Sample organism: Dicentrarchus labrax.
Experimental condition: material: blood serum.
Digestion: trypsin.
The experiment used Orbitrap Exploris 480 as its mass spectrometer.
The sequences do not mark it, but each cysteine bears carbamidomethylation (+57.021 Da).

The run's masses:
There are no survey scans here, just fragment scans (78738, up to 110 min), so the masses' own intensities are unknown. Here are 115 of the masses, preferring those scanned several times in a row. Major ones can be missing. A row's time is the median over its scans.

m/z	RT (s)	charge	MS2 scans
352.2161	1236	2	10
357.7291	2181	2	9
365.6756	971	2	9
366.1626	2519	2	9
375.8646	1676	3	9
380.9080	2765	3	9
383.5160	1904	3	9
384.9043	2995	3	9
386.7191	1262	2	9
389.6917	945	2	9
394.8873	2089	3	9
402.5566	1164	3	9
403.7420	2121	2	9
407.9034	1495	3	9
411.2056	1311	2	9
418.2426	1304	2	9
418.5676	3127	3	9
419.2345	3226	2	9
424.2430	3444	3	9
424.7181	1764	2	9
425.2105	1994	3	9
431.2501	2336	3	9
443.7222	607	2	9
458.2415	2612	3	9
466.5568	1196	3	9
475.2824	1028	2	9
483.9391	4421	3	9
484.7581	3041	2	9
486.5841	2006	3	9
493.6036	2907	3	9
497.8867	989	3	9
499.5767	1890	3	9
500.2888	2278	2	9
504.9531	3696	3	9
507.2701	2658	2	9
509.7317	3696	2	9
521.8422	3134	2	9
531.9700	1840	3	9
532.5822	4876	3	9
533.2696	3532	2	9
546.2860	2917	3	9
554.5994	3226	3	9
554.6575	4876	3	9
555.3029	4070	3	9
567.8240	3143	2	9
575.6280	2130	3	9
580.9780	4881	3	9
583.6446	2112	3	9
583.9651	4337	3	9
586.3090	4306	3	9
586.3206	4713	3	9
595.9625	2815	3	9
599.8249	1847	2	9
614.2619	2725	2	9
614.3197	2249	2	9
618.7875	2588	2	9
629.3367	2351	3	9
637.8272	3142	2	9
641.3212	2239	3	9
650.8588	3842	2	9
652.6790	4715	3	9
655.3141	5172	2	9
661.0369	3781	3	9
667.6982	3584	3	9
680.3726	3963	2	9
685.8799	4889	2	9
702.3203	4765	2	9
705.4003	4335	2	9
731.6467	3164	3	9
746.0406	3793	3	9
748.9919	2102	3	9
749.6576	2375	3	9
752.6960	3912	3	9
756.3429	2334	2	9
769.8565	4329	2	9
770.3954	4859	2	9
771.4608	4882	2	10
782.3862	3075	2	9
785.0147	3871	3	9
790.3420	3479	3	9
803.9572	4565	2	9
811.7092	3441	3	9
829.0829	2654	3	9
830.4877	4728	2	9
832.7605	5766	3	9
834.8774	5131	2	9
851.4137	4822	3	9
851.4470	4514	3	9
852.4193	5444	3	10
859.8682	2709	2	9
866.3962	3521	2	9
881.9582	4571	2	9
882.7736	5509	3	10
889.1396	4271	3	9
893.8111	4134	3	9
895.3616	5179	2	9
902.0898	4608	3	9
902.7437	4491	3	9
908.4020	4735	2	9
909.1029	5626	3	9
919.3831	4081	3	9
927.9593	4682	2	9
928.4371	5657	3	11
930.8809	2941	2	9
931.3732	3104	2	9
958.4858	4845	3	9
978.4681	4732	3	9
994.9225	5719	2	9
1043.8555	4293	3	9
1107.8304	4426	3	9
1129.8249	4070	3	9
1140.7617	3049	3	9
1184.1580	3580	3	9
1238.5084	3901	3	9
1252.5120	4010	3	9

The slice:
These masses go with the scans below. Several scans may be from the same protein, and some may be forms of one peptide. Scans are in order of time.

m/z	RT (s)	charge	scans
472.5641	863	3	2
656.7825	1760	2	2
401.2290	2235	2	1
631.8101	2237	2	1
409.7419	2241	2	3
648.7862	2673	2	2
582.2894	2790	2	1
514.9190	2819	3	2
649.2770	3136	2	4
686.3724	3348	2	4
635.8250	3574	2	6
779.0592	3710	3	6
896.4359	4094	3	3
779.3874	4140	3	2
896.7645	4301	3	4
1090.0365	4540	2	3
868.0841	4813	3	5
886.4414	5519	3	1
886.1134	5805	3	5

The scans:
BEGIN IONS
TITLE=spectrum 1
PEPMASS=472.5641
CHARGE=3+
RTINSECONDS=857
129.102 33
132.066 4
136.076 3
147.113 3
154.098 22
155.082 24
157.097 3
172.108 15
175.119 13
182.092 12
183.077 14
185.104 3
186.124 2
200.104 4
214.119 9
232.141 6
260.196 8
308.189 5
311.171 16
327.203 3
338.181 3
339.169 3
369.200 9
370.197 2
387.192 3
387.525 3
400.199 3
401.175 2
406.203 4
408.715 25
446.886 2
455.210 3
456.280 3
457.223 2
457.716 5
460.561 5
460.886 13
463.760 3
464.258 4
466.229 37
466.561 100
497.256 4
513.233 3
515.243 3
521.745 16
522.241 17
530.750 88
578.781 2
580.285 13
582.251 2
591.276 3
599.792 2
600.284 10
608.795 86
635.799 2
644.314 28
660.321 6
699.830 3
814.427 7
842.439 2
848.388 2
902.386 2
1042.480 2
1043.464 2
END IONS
Best candidate: QAGVEDRYQHGR - 0.99
Ions assigned:
129.10,internal GV-CO
136.08,Y immonium
157.10,internal GV
172.11,a2
175.12,y1
182.09,b2-H2O
183.08,b2-NH3
185.10,y3++
200.10,b2
232.14,y2
338.18,b4-H2O
339.17,b4-NH3
369.20,y3
387.19,y9+++
387.53,y9+++ isotope
400.20,y6-NH3++
401.18,internal EDR
408.72,y6++
457.22,y7-H2O++
457.72,y7-NH3++
466.23,y7++
466.56,p-H2O+++
497.26,y4
515.24,b9-H2O++
521.75,y8-H2O++
522.24,y8-NH3++
530.75,y8++
580.29,y9++
582.25,b6-H2O
599.79,y10-H2O++
600.28,y10-NH3++
608.80,y10++
635.80,y11-NH3++
644.31,y11++
660.32,y5
1042.48,y8-H2O
1043.46,y8-NH3

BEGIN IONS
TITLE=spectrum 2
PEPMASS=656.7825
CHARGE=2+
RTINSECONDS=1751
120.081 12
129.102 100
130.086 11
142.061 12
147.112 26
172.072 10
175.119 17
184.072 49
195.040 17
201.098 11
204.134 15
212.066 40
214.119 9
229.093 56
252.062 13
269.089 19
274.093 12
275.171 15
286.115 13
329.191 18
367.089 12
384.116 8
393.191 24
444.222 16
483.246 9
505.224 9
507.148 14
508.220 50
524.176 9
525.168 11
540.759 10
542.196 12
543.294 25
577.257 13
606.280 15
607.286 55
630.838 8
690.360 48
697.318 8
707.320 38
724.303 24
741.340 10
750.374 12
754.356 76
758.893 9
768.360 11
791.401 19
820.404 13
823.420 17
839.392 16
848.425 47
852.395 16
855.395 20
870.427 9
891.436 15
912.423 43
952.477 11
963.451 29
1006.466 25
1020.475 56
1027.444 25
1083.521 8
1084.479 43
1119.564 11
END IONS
Best candidate: NNGDGTFVDM[Oxidation]AR - 0.99
Ions assigned:
120.08,F immonium
175.12,y1
201.10,a2
212.07,b2-NH3
229.09,b2
269.09,b3-NH3
286.12,b3
329.19,y3-CH4SO
384.12,b4-NH3
393.19,y3
444.22,y4-CH4SO
505.22,y9-H2O++
508.22,y4
607.29,y5
690.36,y6-CH4SO
754.36,y6
791.40,y7-CH4SO
848.43,y8-CH4SO
855.40,y7
912.42,y8
963.45,y9-CH4SO
1020.48,y10-CH4SO
1027.44,y9
1084.48,y10
Likely co-fragmented peptide: AAAM[Oxidation]LAASYDNAK/2 at m/z 656.81, with y1 147.11, b3 214.12, y6 697.32, y8 839.39, y9 952.48

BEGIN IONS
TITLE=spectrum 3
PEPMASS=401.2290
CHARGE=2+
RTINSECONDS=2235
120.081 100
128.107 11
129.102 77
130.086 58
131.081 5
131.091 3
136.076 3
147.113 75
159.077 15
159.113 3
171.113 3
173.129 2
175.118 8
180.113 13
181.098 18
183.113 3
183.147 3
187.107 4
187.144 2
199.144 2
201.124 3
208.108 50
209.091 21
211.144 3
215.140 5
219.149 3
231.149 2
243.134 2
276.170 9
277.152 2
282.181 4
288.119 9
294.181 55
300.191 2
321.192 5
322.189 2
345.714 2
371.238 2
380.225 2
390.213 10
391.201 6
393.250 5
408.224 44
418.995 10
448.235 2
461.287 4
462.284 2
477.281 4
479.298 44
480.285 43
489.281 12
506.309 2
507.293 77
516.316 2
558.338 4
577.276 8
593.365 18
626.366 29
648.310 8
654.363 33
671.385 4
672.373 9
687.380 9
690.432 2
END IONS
Best candidate: [Gln->pyro-Glu]-QPISVFK - 0.99
Ions assigned:
120.08,F immonium
129.10,y1-H2O
130.09,y1-NH3
131.09,y1-NH3 isotope
147.11,y1
159.11,internal SV-CO
173.13,internal IS-CO
181.10,a2
183.11,internal IS-H2O
183.15,internal PI-CO
187.11,internal SV
201.12,internal IS
209.09,b2
211.14,internal PI
276.17,y2-H2O
277.15,y2-NH3
282.18,internal ISV-H2O
294.18,y2
300.19,internal ISV
345.71,y6++
391.20,b4-H2O
393.25,y3
480.29,y4
593.37,y5

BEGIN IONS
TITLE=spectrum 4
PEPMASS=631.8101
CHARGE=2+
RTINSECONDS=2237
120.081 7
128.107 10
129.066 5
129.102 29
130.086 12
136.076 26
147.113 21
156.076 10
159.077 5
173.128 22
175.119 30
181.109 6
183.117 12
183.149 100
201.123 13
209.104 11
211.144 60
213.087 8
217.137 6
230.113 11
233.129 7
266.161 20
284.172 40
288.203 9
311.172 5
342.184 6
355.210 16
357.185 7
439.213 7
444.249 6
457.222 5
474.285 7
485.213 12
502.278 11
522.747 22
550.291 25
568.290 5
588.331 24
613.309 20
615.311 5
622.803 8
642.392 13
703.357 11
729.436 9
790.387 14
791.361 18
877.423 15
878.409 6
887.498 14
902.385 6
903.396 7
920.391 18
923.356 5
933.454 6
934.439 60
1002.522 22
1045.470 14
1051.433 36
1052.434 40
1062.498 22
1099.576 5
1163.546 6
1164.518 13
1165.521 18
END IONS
Best candidate: VTQGSSN[Deamidated]NWLR - 0.95
Ions assigned:
173.13,a2
175.12,y1
201.12,b2
288.20,y2
311.17,b3-H2O
439.21,y7++
474.29,y3
522.75,y9-H2O++
588.33,y4
622.80,p-H2O++
703.36,y5
790.39,y6
877.42,y7
934.44,y8
1045.47,y9-NH3
1062.50,y9
1163.55,y10

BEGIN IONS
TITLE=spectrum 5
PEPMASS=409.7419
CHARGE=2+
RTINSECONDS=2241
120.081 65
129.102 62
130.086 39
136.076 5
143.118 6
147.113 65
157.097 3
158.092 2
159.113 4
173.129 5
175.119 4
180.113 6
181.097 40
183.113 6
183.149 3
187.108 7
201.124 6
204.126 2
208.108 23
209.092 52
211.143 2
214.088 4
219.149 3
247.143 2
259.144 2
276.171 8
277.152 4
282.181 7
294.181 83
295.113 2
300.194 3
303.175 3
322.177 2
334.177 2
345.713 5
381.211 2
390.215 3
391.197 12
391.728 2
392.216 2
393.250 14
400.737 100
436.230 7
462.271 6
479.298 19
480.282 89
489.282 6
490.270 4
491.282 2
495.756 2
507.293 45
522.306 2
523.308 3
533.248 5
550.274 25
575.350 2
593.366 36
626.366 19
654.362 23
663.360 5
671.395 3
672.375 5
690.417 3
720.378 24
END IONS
Relative to scan 3, this peptide measures about 17.03 Da heavier. Recurring here: that scan's y1, y2, y3, y4, y5 and y6++.
Best candidate: QPISVFK - 0.99
Ions assigned:
120.08,F immonium
129.10,y1-H2O
130.09,y1-NH3
147.11,y1
159.11,internal SV-CO
173.13,internal IS-CO
183.11,internal IS-H2O
183.15,internal PI-CO
187.11,internal SV
201.12,internal IS
208.11,b2-H2O
209.09,b2-NH3
211.14,internal PI
219.15,internal VF-CO
247.14,internal VF
276.17,y2-H2O
277.15,y2-NH3
282.18,internal ISV-H2O
294.18,y2
300.19,internal ISV
322.18,b3-NH3
334.18,internal SVF
345.71,y6++
393.25,y3
400.74,p-H2O++
462.27,y4-H2O
480.28,y4
507.29,b5-H2O
575.35,y5-H2O
593.37,y5
654.36,b6-H2O
672.38,b6
690.42,y6
Likely co-fragmented peptide: VGINGFGR/2 at m/z 410.23, with b2 157.10, y1 175.12, y4 436.23, y5 550.27, y6 663.36, y7 720.38

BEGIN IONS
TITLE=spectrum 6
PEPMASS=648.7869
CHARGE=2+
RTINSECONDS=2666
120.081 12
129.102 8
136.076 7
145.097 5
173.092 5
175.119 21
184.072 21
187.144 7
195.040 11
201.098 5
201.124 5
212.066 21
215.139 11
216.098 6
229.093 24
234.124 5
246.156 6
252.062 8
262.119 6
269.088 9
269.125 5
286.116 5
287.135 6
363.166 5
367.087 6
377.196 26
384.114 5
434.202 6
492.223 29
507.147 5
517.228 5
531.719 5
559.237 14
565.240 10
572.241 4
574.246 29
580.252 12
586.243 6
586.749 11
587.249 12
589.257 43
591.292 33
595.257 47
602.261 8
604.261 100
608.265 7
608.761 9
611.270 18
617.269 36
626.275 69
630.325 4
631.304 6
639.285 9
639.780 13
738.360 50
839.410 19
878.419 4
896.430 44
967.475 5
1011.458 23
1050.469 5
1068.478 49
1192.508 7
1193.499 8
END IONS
Compared with scan 2, the neutral mass is about 15.99 Da lighter. Recurring here: that scan's b2, b3 and y1. Shifted by that mass: scan 2's y3 to 377.20, y4 to 492.22, y5 to 591.29, y6 to 738.36, y7 to 839.41.
Best candidate: NNGDGTFVDMAR - 0.99
Ions assigned:
120.08,F immonium
175.12,y1
201.10,a2
212.07,b2-NH3
229.09,b2
246.16,y2
269.09,b3-NH3
286.12,b3
377.20,y3
384.11,b4-NH3
492.22,y4
591.29,y5
639.78,p-H2O++
738.36,y6
839.41,y7
878.42,y8-H2O
896.43,y8
1011.46,y9
1050.47,y10-H2O
1068.48,y10

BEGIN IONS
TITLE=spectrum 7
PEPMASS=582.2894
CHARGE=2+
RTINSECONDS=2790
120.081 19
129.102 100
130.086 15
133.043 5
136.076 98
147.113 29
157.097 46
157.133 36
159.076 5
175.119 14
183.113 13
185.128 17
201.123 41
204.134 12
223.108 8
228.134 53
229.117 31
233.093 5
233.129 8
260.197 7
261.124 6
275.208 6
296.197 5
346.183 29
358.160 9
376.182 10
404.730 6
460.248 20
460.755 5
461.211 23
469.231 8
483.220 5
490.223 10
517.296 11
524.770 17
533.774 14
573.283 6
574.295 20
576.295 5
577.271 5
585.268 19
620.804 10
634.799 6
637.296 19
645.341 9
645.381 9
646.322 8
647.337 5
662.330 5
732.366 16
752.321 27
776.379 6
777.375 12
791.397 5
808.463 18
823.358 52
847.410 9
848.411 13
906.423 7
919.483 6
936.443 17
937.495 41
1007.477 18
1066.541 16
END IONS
Best candidate: GVALADFNGDGK - 0.99
Ions assigned:
120.08,F immonium
129.10,a2
130.09,y1-NH3
147.11,y1
157.10,b2
204.13,y2
228.13,b3
376.18,y4
490.22,y5
573.28,p-H2O++
637.30,y6
752.32,y7
823.36,y8
936.44,y9
1007.48,y10
Likely co-fragmented peptide: YVHTFGAAYSAIDGNR/3 at m/z 581.28, with y1 175.12, y3 346.18, y4 461.21, y5 574.30, y7 732.37, b8 847.41

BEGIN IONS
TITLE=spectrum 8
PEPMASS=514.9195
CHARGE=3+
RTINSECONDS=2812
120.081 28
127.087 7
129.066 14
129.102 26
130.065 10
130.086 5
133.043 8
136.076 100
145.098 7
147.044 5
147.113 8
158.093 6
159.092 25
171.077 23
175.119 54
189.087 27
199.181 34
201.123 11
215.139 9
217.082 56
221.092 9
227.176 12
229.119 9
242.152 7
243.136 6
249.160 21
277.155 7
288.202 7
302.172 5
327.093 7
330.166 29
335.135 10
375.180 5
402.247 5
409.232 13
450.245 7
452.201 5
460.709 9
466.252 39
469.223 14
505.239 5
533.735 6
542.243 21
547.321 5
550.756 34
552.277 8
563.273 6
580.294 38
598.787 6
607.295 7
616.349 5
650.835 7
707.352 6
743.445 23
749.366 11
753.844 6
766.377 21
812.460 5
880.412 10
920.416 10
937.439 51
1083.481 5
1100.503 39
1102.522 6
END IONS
Best candidate: TDIIYGNWNGPHR - 0.99
Ions assigned:
136.08,Y immonium
158.09,y1-NH3
159.09,W immonium
175.12,y1
189.09,a2
199.18,internal II-CO
201.12,internal DI-CO
217.08,b2
221.09,internal YG
227.18,internal II
229.12,internal DI
249.16,internal IY-CO
277.16,internal IY
302.17,a3
330.17,b3
335.14,internal YGN
375.18,y6-NH3++
409.23,y3
460.71,y8-NH3++
466.25,y4
469.22,y8++
542.24,y9-NH3++
550.76,y9++
563.27,y5-NH3
580.29,y5
598.79,y10-NH3++
607.30,y10++
766.38,y6
880.41,y7
920.42,y8-NH3
937.44,y8
1083.48,y9-NH3
1100.50,y9

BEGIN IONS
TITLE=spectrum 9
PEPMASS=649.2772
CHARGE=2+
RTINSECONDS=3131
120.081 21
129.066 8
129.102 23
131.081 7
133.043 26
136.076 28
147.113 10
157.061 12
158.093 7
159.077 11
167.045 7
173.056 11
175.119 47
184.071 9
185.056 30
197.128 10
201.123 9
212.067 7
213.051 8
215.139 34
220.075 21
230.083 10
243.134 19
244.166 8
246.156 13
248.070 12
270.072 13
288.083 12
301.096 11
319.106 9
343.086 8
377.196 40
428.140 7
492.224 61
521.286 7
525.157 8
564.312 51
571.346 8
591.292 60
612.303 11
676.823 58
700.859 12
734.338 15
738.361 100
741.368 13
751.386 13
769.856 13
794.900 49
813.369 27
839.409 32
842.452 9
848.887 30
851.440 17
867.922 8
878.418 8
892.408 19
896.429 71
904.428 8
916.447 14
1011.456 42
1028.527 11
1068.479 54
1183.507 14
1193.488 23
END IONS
Relative to scan 6, the neutral mass is about 0.98 Da heavier. Recurring here: that scan's y3, y4, y5, y6, y7, y8, y9 and y10.
Best candidate: NN[Deamidated]GDGTFVDMAR - 0.95
Ions assigned:
120.08,F immonium
131.08,internal GT-CO
158.09,y1-NH3
159.08,internal GT
173.06,internal N[Deamidated]G
175.12,y1
212.07,b2-H2O
213.05,b2-NH3
246.16,y2
270.07,b3-NH3
288.08,internal N[Deamidated]GD
377.20,y3
492.22,y4
591.29,y5
738.36,y6
839.41,y7
878.42,y8-H2O
896.43,y8
1011.46,y9
1068.48,y10
1183.51,y11

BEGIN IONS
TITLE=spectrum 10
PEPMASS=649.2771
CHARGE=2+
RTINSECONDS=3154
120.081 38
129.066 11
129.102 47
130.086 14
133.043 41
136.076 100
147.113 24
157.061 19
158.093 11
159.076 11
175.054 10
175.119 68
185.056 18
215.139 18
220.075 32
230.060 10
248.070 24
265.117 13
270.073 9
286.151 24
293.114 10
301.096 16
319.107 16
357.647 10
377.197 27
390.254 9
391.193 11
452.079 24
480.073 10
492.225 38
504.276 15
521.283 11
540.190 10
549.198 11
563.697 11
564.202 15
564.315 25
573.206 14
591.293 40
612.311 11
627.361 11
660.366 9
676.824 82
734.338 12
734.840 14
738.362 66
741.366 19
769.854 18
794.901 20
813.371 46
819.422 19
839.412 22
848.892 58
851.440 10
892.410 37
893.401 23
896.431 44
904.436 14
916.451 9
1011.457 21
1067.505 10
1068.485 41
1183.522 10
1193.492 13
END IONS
The same precursor as scan 9 and at about the same time. Recurring here: that scan's y3, y4, y5, y6, y7, y8, y9 and y10.
Best candidate: NN[Deamidated]GDGTFVDMAR - 0.95
Ions assigned:
120.08,F immonium
158.09,y1-NH3
175.12,y1
270.07,b3-NH3
377.20,y3
492.23,y4
591.29,y5
738.36,y6
839.41,y7
896.43,y8
1011.46,y9
1068.49,y10

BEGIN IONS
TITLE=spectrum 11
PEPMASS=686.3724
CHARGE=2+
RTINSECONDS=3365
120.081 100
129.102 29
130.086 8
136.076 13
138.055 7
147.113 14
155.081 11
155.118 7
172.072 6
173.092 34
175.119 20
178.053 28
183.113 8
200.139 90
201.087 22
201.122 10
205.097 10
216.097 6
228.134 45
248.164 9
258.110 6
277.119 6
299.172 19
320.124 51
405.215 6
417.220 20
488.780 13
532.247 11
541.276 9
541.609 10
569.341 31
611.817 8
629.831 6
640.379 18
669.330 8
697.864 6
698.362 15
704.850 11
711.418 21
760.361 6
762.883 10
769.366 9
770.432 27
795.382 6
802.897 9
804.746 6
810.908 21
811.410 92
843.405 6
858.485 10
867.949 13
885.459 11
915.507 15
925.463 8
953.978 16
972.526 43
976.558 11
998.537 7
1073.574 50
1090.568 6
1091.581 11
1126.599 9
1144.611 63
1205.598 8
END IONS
Best candidate: NIATGGFAAPSPIR - 0.99
Ions assigned:
120.08,F immonium
155.08,internal AT-H2O
173.09,internal AT
175.12,y1
200.14,a2
216.10,internal TGG
228.13,b2
299.17,b3
569.34,y5
640.38,y6
711.42,y7
858.49,y8
915.51,y9
972.53,y10
1073.57,y11
1126.60,y12-H2O
1144.61,y12
Likely co-fragmented peptide: FGDLPEHVRIEIDDGQGR/3 at m/z 685.01, with b2 205.10, b3 320.12, y4 417.22, y5 532.25, y7 760.36

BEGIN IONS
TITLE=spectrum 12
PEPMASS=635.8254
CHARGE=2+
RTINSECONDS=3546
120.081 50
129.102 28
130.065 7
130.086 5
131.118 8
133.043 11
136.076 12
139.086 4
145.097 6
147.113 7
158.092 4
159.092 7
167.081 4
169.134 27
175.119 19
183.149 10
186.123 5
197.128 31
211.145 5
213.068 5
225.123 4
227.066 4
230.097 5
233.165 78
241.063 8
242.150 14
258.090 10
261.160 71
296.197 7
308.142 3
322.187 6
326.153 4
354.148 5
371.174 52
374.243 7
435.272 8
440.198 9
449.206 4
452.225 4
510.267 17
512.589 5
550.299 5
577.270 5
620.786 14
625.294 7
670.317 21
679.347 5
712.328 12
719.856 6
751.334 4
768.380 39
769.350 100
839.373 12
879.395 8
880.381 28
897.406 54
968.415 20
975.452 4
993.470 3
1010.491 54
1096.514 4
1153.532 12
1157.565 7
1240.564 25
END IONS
Best candidate: LFLQGSDSTFR - 0.99
Ions assigned:
120.08,F immonium
158.09,y1-NH3
175.12,y1
233.17,a2
242.15,internal LQ
261.16,b2
322.19,y2
374.24,b3
440.20,y8-H2O++
449.21,y8++
510.27,y4
625.29,y5
712.33,y6
751.33,y7-H2O
769.35,y7
879.40,y8-H2O
880.38,y8-NH3
897.41,y8
993.47,y9-NH3
1010.49,y9
1157.57,y10
Likely co-fragmented peptide: CPIPVVSGKECEDIFR/3 at m/z 635.98, with b2 258.09, b3 371.17, y3 435.27, y4 550.30, y6 839.37, y7 968.42, y8 1096.51, y9 1153.53, y10 1240.56

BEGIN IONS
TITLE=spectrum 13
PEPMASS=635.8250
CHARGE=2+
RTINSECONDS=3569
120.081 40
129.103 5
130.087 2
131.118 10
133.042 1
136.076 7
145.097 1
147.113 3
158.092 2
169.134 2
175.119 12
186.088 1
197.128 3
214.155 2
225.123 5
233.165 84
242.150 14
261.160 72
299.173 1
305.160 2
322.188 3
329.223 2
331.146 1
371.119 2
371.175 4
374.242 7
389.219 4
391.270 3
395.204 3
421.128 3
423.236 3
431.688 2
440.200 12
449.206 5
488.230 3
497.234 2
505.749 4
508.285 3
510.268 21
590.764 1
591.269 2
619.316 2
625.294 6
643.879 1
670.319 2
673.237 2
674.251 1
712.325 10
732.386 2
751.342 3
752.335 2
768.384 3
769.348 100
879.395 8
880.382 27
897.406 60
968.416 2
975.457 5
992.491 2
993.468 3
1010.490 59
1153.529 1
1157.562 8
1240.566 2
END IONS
Same precursor as scan 12 and at about the same time. Shared peaks include scan 12's y4, y5, y6, y7, y8, y8++, y9 and y10.
Best candidate: LFLQGSDSTFR - 0.99
Ions assigned:
120.08,F immonium
158.09,y1-NH3
175.12,y1
186.09,internal QG
214.16,internal LQ-CO
233.17,a2
242.15,internal LQ
261.16,b2
299.17,internal LQG
305.16,y2-NH3
322.19,y2
374.24,b3
389.22,internal FLQ
423.24,y3
440.20,y8-H2O++
449.21,y8++
497.23,y9-NH3++
505.75,y9++
510.27,y4
625.29,y5
712.33,y6
751.34,y7-H2O
769.35,y7
879.40,y8-H2O
880.38,y8-NH3
897.41,y8
993.47,y9-NH3
1010.49,y9
1157.56,y10
Likely co-fragmented peptide: CPIPVVSGKECEDIFR/3 at m/z 635.98, with b3 371.18, y7 968.42, y9 1153.53, y10 1240.57

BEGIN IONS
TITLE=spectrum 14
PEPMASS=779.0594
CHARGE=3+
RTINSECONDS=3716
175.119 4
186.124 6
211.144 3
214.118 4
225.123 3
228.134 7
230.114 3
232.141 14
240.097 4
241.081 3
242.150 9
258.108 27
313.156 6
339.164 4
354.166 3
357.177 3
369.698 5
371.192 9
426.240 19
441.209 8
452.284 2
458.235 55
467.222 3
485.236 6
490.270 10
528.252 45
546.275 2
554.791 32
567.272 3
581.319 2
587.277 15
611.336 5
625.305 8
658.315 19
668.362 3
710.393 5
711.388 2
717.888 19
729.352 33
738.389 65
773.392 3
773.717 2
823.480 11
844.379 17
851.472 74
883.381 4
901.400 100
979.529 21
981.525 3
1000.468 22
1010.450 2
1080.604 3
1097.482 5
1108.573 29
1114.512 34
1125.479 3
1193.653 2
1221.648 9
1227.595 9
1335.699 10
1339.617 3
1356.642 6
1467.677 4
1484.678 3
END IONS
Best candidate: RANADPLIQELNVGDAAEPEGR - 0.99
Ions assigned:
175.12,y1
186.12,internal NV-CO
211.14,internal PL
214.12,internal NV
228.13,internal LN
230.11,internal QE-CO
232.14,y2
240.10,internal QE-H2O
242.15,internal IQ
258.11,internal QE
313.16,b6++
339.16,internal ELN-H2O
357.18,internal ELN
369.70,b7++
371.19,internal IQE
426.24,b8++
441.21,y4-NH3
452.28,internal PLIQ
458.24,y4
485.24,internal QELN
490.27,b9++
528.25,b5
546.28,b10-NH3++
554.79,b10++
587.28,y5
611.34,b11++
625.31,b6
658.32,y6
710.39,a7
717.89,b13++
729.35,y7
738.39,b7
823.48,a8
844.38,y8
851.47,b8
901.40,y9
979.53,b9
1000.47,y10
1097.48,y11-NH3
1108.57,b10
1114.51,y11
1221.65,b11
1227.60,y12
1335.70,b12
1339.62,y13-NH3
1356.64,y13
1467.68,y14-NH3

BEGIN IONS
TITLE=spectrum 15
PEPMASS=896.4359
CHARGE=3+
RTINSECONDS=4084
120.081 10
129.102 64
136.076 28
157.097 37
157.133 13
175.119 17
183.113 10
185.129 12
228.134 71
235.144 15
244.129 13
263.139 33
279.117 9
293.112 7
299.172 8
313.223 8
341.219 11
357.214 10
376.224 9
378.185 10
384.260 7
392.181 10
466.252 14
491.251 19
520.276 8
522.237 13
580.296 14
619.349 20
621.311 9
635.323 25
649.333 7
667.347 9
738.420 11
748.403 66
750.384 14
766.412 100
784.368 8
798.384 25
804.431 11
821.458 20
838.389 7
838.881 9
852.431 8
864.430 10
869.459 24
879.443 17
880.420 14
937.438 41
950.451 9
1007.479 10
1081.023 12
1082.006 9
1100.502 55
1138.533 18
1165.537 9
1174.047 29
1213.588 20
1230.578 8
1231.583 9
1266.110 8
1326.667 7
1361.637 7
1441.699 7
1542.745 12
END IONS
Against scan 8, the neutral mass is about 1144.55 Da heavier. Recurring here: that scan's y1, y4, y5, y7, y8 and y9. Moved by the same mass: that scan's b2 to 1361.64 (b14 here).
Best candidate: GVALADFNGDGKTDIIYGNWNGPHR - 0.99
Ions assigned:
120.08,F immonium
129.10,a2
136.08,Y immonium
157.10,b2
157.13,internal AL-CO
175.12,y1
185.13,internal AL
228.13,b3
313.22,a4
341.22,b4
466.25,y4
580.30,y5
864.43,y15++
880.42,y7
937.44,y8
950.45,y17++
1007.48,y18++
1081.02,y19++
1100.50,y9
1138.53,y20++
1165.54,y21-NH3++
1174.05,y21++
1213.59,y10
1230.58,y22++
1266.11,y23++
1326.67,y11
1361.64,b14
1441.70,y12
1542.75,y13

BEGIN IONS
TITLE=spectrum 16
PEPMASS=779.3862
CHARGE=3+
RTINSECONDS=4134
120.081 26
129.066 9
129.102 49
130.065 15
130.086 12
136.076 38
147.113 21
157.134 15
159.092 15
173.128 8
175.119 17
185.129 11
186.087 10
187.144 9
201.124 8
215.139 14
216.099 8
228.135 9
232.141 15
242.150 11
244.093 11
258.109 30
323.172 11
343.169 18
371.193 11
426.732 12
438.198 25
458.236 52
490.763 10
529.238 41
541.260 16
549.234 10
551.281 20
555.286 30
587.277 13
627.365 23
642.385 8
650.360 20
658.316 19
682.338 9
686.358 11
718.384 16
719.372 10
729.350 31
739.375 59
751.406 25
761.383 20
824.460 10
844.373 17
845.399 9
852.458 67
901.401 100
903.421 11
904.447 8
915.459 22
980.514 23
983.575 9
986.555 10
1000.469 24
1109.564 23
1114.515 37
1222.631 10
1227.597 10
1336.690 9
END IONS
Relative to scan 14, the neutral mass is about 0.98 Da heavier. Shared peaks include scan 14's y5, y6, y7, y8, y9, y10, y11 and y12. Moved by the same mass, divided by the ion's charge: that scan's b5 to 529.24, b7 to 739.38, b8 to 852.46, b8++ to 426.73, b9 to 980.51.
Best candidate: RAN[Deamidated]ADPLIQELNVGDAAEPEGR - 0.95
Ions assigned:
175.12,y1
228.14,internal LN
232.14,y2
242.15,internal IQ
244.09,internal GDA
258.11,internal QE
343.17,b3
371.19,internal IQE
426.73,b8++
458.24,y4
490.76,b9++
529.24,b5
555.29,b10++
587.28,y5
658.32,y6
718.38,b13++
729.35,y7
739.38,b7
824.46,a8
844.37,y8
852.46,b8
901.40,y9
980.51,b9
1000.47,y10
1109.56,b10
1114.52,y11
1222.63,b11
1227.60,y12
1336.69,b12

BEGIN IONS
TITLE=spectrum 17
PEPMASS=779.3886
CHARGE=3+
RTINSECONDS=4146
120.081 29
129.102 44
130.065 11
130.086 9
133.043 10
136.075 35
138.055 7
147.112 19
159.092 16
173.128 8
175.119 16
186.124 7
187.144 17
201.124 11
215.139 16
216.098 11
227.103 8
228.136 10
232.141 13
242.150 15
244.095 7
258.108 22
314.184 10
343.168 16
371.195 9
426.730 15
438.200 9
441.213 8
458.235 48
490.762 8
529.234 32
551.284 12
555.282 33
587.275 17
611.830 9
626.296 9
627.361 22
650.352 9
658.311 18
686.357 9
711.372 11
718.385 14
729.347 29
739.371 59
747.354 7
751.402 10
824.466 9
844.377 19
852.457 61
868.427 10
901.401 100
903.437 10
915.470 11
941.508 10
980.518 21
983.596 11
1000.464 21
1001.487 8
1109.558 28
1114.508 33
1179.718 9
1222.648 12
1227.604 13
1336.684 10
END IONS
Same precursor as scan 16 and at about the same time. Recurring here: that scan's y5, y6, y7, y8, y9, y10, y11 and y12.
Best candidate: RAN[Deamidated]ADPLIQELNVGDAAEPEGR - 0.95
Ions assigned:
175.12,y1
227.10,internal EP
228.14,internal LN
232.14,y2
242.15,internal IQ
258.11,internal QE
343.17,b3
426.73,b8++
441.21,y4-NH3
458.24,y4
490.76,b9++
529.23,b5
555.28,b10++
587.28,y5
611.83,b11++
626.30,b6
658.31,y6
711.37,a7
718.39,b13++
729.35,y7
739.37,b7
824.47,a8
844.38,y8
852.46,b8
901.40,y9
980.52,b9
1000.46,y10
1109.56,b10
1114.51,y11
1222.65,b11
1227.60,y12
1336.68,b12

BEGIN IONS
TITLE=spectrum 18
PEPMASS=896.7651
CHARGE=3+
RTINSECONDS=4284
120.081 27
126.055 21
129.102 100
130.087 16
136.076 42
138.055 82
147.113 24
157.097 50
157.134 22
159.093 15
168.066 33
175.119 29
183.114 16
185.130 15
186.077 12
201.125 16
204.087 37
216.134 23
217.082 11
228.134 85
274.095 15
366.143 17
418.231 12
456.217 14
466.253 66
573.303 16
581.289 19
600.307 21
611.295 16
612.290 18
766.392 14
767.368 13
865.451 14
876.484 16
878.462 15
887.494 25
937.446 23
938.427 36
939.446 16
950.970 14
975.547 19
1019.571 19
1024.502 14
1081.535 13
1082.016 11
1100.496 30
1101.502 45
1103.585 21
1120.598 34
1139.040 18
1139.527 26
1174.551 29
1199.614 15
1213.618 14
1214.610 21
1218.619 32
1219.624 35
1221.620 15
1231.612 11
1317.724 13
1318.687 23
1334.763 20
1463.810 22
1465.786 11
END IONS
Against scan 15, this peptide measures about 0.99 Da heavier. The peaks in common include that scan's b2, b3, y1 and y4. Moved by the same mass, divided by the ion's charge: that scan's y5 to 581.29, y8 to 938.43, y9 to 1101.50, y19++ to 1081.54, y20++ to 1139.04.
Best candidate: GVALADFNGDGKTDIIYGNWN[Deamidated]GPHR - 0.90
Ions assigned:
120.08,F immonium
129.10,a2
136.08,Y immonium
157.10,b2
159.09,W immonium
175.12,y1
228.13,b3
466.25,y4
581.29,y5
767.37,y6
938.43,y8
950.97,y17++
1081.54,y19++
1101.50,y9
1139.04,y20++
1174.55,y21++

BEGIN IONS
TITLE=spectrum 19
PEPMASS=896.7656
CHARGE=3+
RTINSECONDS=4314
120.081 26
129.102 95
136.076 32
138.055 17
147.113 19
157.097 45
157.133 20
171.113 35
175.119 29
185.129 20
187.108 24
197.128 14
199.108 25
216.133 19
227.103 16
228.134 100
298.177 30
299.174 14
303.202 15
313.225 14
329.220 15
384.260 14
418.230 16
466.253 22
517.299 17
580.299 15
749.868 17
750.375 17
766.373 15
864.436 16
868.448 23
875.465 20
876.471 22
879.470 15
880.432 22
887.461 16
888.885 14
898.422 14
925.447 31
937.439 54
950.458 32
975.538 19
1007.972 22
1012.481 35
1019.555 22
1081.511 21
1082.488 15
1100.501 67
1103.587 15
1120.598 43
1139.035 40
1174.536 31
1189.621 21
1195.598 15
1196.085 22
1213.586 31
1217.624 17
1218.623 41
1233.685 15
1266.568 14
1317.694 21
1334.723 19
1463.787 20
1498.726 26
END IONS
Same precursor as scan 18. A modification may sit on another residue here, which would move the fragments between the two sites. Shared peaks include that scan's b2, b3, y1, y4, y19++ and y21++.
Best candidate: GVALADFN[Deamidated]GDGKTDIIYGNWNGPHR - 0.99
Ions assigned:
120.08,F immonium
129.10,a2
136.08,Y immonium
157.10,b2
157.13,internal AL-CO
171.11,internal VA
175.12,y1
185.13,internal AL
228.13,b3
466.25,y4
580.30,y5
766.37,y6
864.44,y15++
937.44,y8
950.46,y17++
1007.97,y18++
1081.51,y19++
1100.50,y9
1174.54,y21++
1213.59,y10

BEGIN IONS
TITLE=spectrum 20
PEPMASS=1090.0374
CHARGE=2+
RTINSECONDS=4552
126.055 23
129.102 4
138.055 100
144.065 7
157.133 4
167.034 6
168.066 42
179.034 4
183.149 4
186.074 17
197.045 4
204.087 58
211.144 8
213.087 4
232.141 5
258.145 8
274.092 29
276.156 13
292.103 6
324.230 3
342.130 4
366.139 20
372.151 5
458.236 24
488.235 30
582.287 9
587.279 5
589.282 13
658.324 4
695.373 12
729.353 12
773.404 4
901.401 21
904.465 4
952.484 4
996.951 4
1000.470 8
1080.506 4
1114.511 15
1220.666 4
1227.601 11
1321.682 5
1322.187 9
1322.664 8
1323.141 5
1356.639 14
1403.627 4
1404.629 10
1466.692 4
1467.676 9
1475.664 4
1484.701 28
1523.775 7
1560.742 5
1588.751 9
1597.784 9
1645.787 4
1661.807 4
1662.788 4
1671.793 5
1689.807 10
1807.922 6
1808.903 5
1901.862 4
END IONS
Compared with scan 14, this peptide measures about 156.10 Da lighter. The peaks in common include that scan's y4, y5, y7, y9, y10, y11, y12 and y13. Moved by the same mass: that scan's b5 to 372.15 (b4 here), b7 to 582.29 (b6 here), b8 to 695.37 (b7 here).
Best candidate: ANADPLIQELNVGDAAEPEGR - 0.99
Ions assigned:
232.14,y2
324.23,internal PLI
372.15,b4
458.24,y4
582.29,b6
587.28,y5
695.37,b7
729.35,y7
901.40,y9
904.47,y17++
1000.47,y10
1114.51,y11
1227.60,y12
1356.64,y13
1466.69,y14-H2O
1467.68,y14-NH3
1484.70,y14
1597.78,y15
1807.92,y17

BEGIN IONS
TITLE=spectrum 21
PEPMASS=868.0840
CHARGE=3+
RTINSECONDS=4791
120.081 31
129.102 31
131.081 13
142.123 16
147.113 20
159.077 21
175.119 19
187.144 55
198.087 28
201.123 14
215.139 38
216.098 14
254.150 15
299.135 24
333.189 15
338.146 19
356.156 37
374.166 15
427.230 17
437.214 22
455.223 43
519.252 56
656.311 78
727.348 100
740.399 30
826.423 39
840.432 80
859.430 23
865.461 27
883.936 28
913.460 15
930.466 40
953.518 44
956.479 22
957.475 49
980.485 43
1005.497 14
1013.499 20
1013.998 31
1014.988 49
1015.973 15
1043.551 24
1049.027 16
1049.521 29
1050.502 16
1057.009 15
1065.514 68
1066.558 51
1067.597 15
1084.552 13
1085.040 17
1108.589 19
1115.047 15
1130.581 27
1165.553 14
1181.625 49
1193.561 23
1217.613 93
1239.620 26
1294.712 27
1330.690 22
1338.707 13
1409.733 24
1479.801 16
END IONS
Best candidate: GTGGTVTDFDGDGQLDLLLAHGESAR - 0.99
Ions assigned:
120.08,F immonium
131.08,a2
159.08,b2
175.12,y1
198.09,b3-H2O
201.12,internal TV
216.10,b3
333.19,y3
356.16,b5-H2O
374.17,b5
455.22,b6-H2O
519.25,y5
656.31,y6
727.35,y7
740.40,y14++
826.42,y16++
840.43,y8
883.94,y17++
953.52,y9
957.48,y18++
1014.99,y19++
1065.51,y20++
1115.05,y21++
1181.63,y11
1294.71,y12
1479.80,y14
Likely co-fragmented peptide: FGTTISSLADLNGDGLR/2 at m/z 868.94, with y8 859.43, y9 930.47, y10 1043.55, y11 1130.58, y12 1217.61, y13 1330.69

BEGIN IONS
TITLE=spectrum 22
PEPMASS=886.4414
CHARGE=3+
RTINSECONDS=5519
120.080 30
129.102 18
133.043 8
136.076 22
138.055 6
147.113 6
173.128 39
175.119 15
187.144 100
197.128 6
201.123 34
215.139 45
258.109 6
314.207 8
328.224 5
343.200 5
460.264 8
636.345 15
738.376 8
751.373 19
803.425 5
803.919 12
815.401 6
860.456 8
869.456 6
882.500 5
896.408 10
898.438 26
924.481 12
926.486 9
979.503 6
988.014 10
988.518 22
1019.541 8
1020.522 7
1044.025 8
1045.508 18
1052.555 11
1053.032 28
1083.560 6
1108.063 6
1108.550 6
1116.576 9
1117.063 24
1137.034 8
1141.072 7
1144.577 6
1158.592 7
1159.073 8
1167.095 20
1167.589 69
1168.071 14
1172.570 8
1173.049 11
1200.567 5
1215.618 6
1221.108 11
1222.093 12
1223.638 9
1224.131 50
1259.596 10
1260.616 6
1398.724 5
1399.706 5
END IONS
Best candidate: TVIAADLDNDKELDVFFN[Deamidated]NIAYR - 0.98
Ions assigned:
120.08,F immonium
136.08,Y immonium
173.13,a2
175.12,y1
201.12,b2
258.11,internal AAD
314.21,b3
636.35,y5
751.37,y6
815.40,y13++
898.44,y7
1044.03,y17++
1045.51,y8
1137.03,y19++
1144.58,y9
1172.57,y20++
1259.60,y10
1398.72,b13

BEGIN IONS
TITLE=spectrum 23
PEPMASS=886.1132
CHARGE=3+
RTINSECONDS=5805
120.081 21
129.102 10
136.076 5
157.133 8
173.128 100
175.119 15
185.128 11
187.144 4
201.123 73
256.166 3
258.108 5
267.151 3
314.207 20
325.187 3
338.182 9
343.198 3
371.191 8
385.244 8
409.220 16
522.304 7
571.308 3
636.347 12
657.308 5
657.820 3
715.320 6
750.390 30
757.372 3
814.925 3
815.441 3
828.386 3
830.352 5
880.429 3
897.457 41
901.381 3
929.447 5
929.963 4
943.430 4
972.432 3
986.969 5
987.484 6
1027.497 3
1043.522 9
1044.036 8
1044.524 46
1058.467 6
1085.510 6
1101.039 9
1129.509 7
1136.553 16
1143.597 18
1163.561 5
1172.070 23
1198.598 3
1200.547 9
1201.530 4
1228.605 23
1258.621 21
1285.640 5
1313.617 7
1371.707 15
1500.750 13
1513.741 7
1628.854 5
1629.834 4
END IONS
Against scan 22, the neutral mass is about 0.98 Da lighter. The peaks in common include that scan's b2, b3, y1 and y5. Moved by the same mass: scan 22's y6 to 750.39, y7 to 897.46, y8 to 1044.52, y9 to 1143.60, y10 to 1258.62.
Best candidate: TVIAADLDNDKELDVFFNNIAYR - 0.99
Ions assigned:
120.08,F immonium
136.08,Y immonium
157.13,internal IA-CO
173.13,a2
175.12,y1
185.13,internal IA
201.12,b2
256.17,internal IAA
258.11,internal AAD
314.21,b3
338.18,y2
371.19,internal IAAD
385.24,b4
409.22,y3
522.30,y4
571.31,b6
636.35,y5
750.39,y6
757.37,b14++
814.93,y13++
897.46,y7
986.97,y16++
1027.50,y8-NH3
1043.52,y17++
1044.52,y8
1101.04,y18++
1136.55,y19++
1143.60,y9
1163.56,y20-NH3++
1172.07,y20++
1228.61,y21++
1258.62,y10
1285.64,b12
1371.71,y11
1500.75,y12
1513.74,b14
1628.85,y13

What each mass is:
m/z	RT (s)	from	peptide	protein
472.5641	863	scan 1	QAGVEDRYQHGR	crtac1b
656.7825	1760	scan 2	NNGDGTFVDM[Oxidation]AR	crtac1b
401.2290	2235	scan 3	[Gln->pyro-Glu]-QPISVFK	crtac1b
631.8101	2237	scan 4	VTQGSSN[Deamidated]NWLR	crtac1b
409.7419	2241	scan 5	QPISVFK	crtac1b
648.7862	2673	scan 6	NNGDGTFVDMAR	crtac1b
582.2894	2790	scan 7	GVALADFNGDGK	crtac1b
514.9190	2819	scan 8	TDIIYGNWNGPHR	crtac1b
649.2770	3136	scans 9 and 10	NN[Deamidated]GDGTFVDMAR	crtac1b
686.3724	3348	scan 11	NIATGGFAAPSPIR	crtac1b
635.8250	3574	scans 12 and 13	LFLQGSDSTFR	crtac1b
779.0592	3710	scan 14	RANADPLIQELNVGDAAEPEGR	crtac1b
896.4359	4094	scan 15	GVALADFNGDGKTDIIYGNWNGPHR	crtac1b
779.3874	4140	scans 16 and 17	RAN[Deamidated]ADPLIQELNVGDAAEPEGR	crtac1b
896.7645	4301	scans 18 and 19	GVALADFN[Deamidated]GDGKTDIIYGNWNGPHR	crtac1b
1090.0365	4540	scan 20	ANADPLIQELNVGDAAEPEGR	crtac1b
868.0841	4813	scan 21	GTGGTVTDFDGDGQLDLLLAHGESAR	crtac1b
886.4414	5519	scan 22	TVIAADLDNDKELDVFFN[Deamidated]NIAYR	crtac1b
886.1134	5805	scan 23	TVIAADLDNDKELDVFFNNIAYR	crtac1b

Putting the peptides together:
- Scans 1, 2, 3, 4, 5, 6, 7, 8, 9, 10, 11, 12, 13, 14, 15, 16, 17, 18, 19, 20, 21, 22 and 23: 13 peptides of Cartilage acidic protein 1b (crtac1b, A0A1L2M119). These scans cover residues 261-357 and 370-435 of its 547 residues.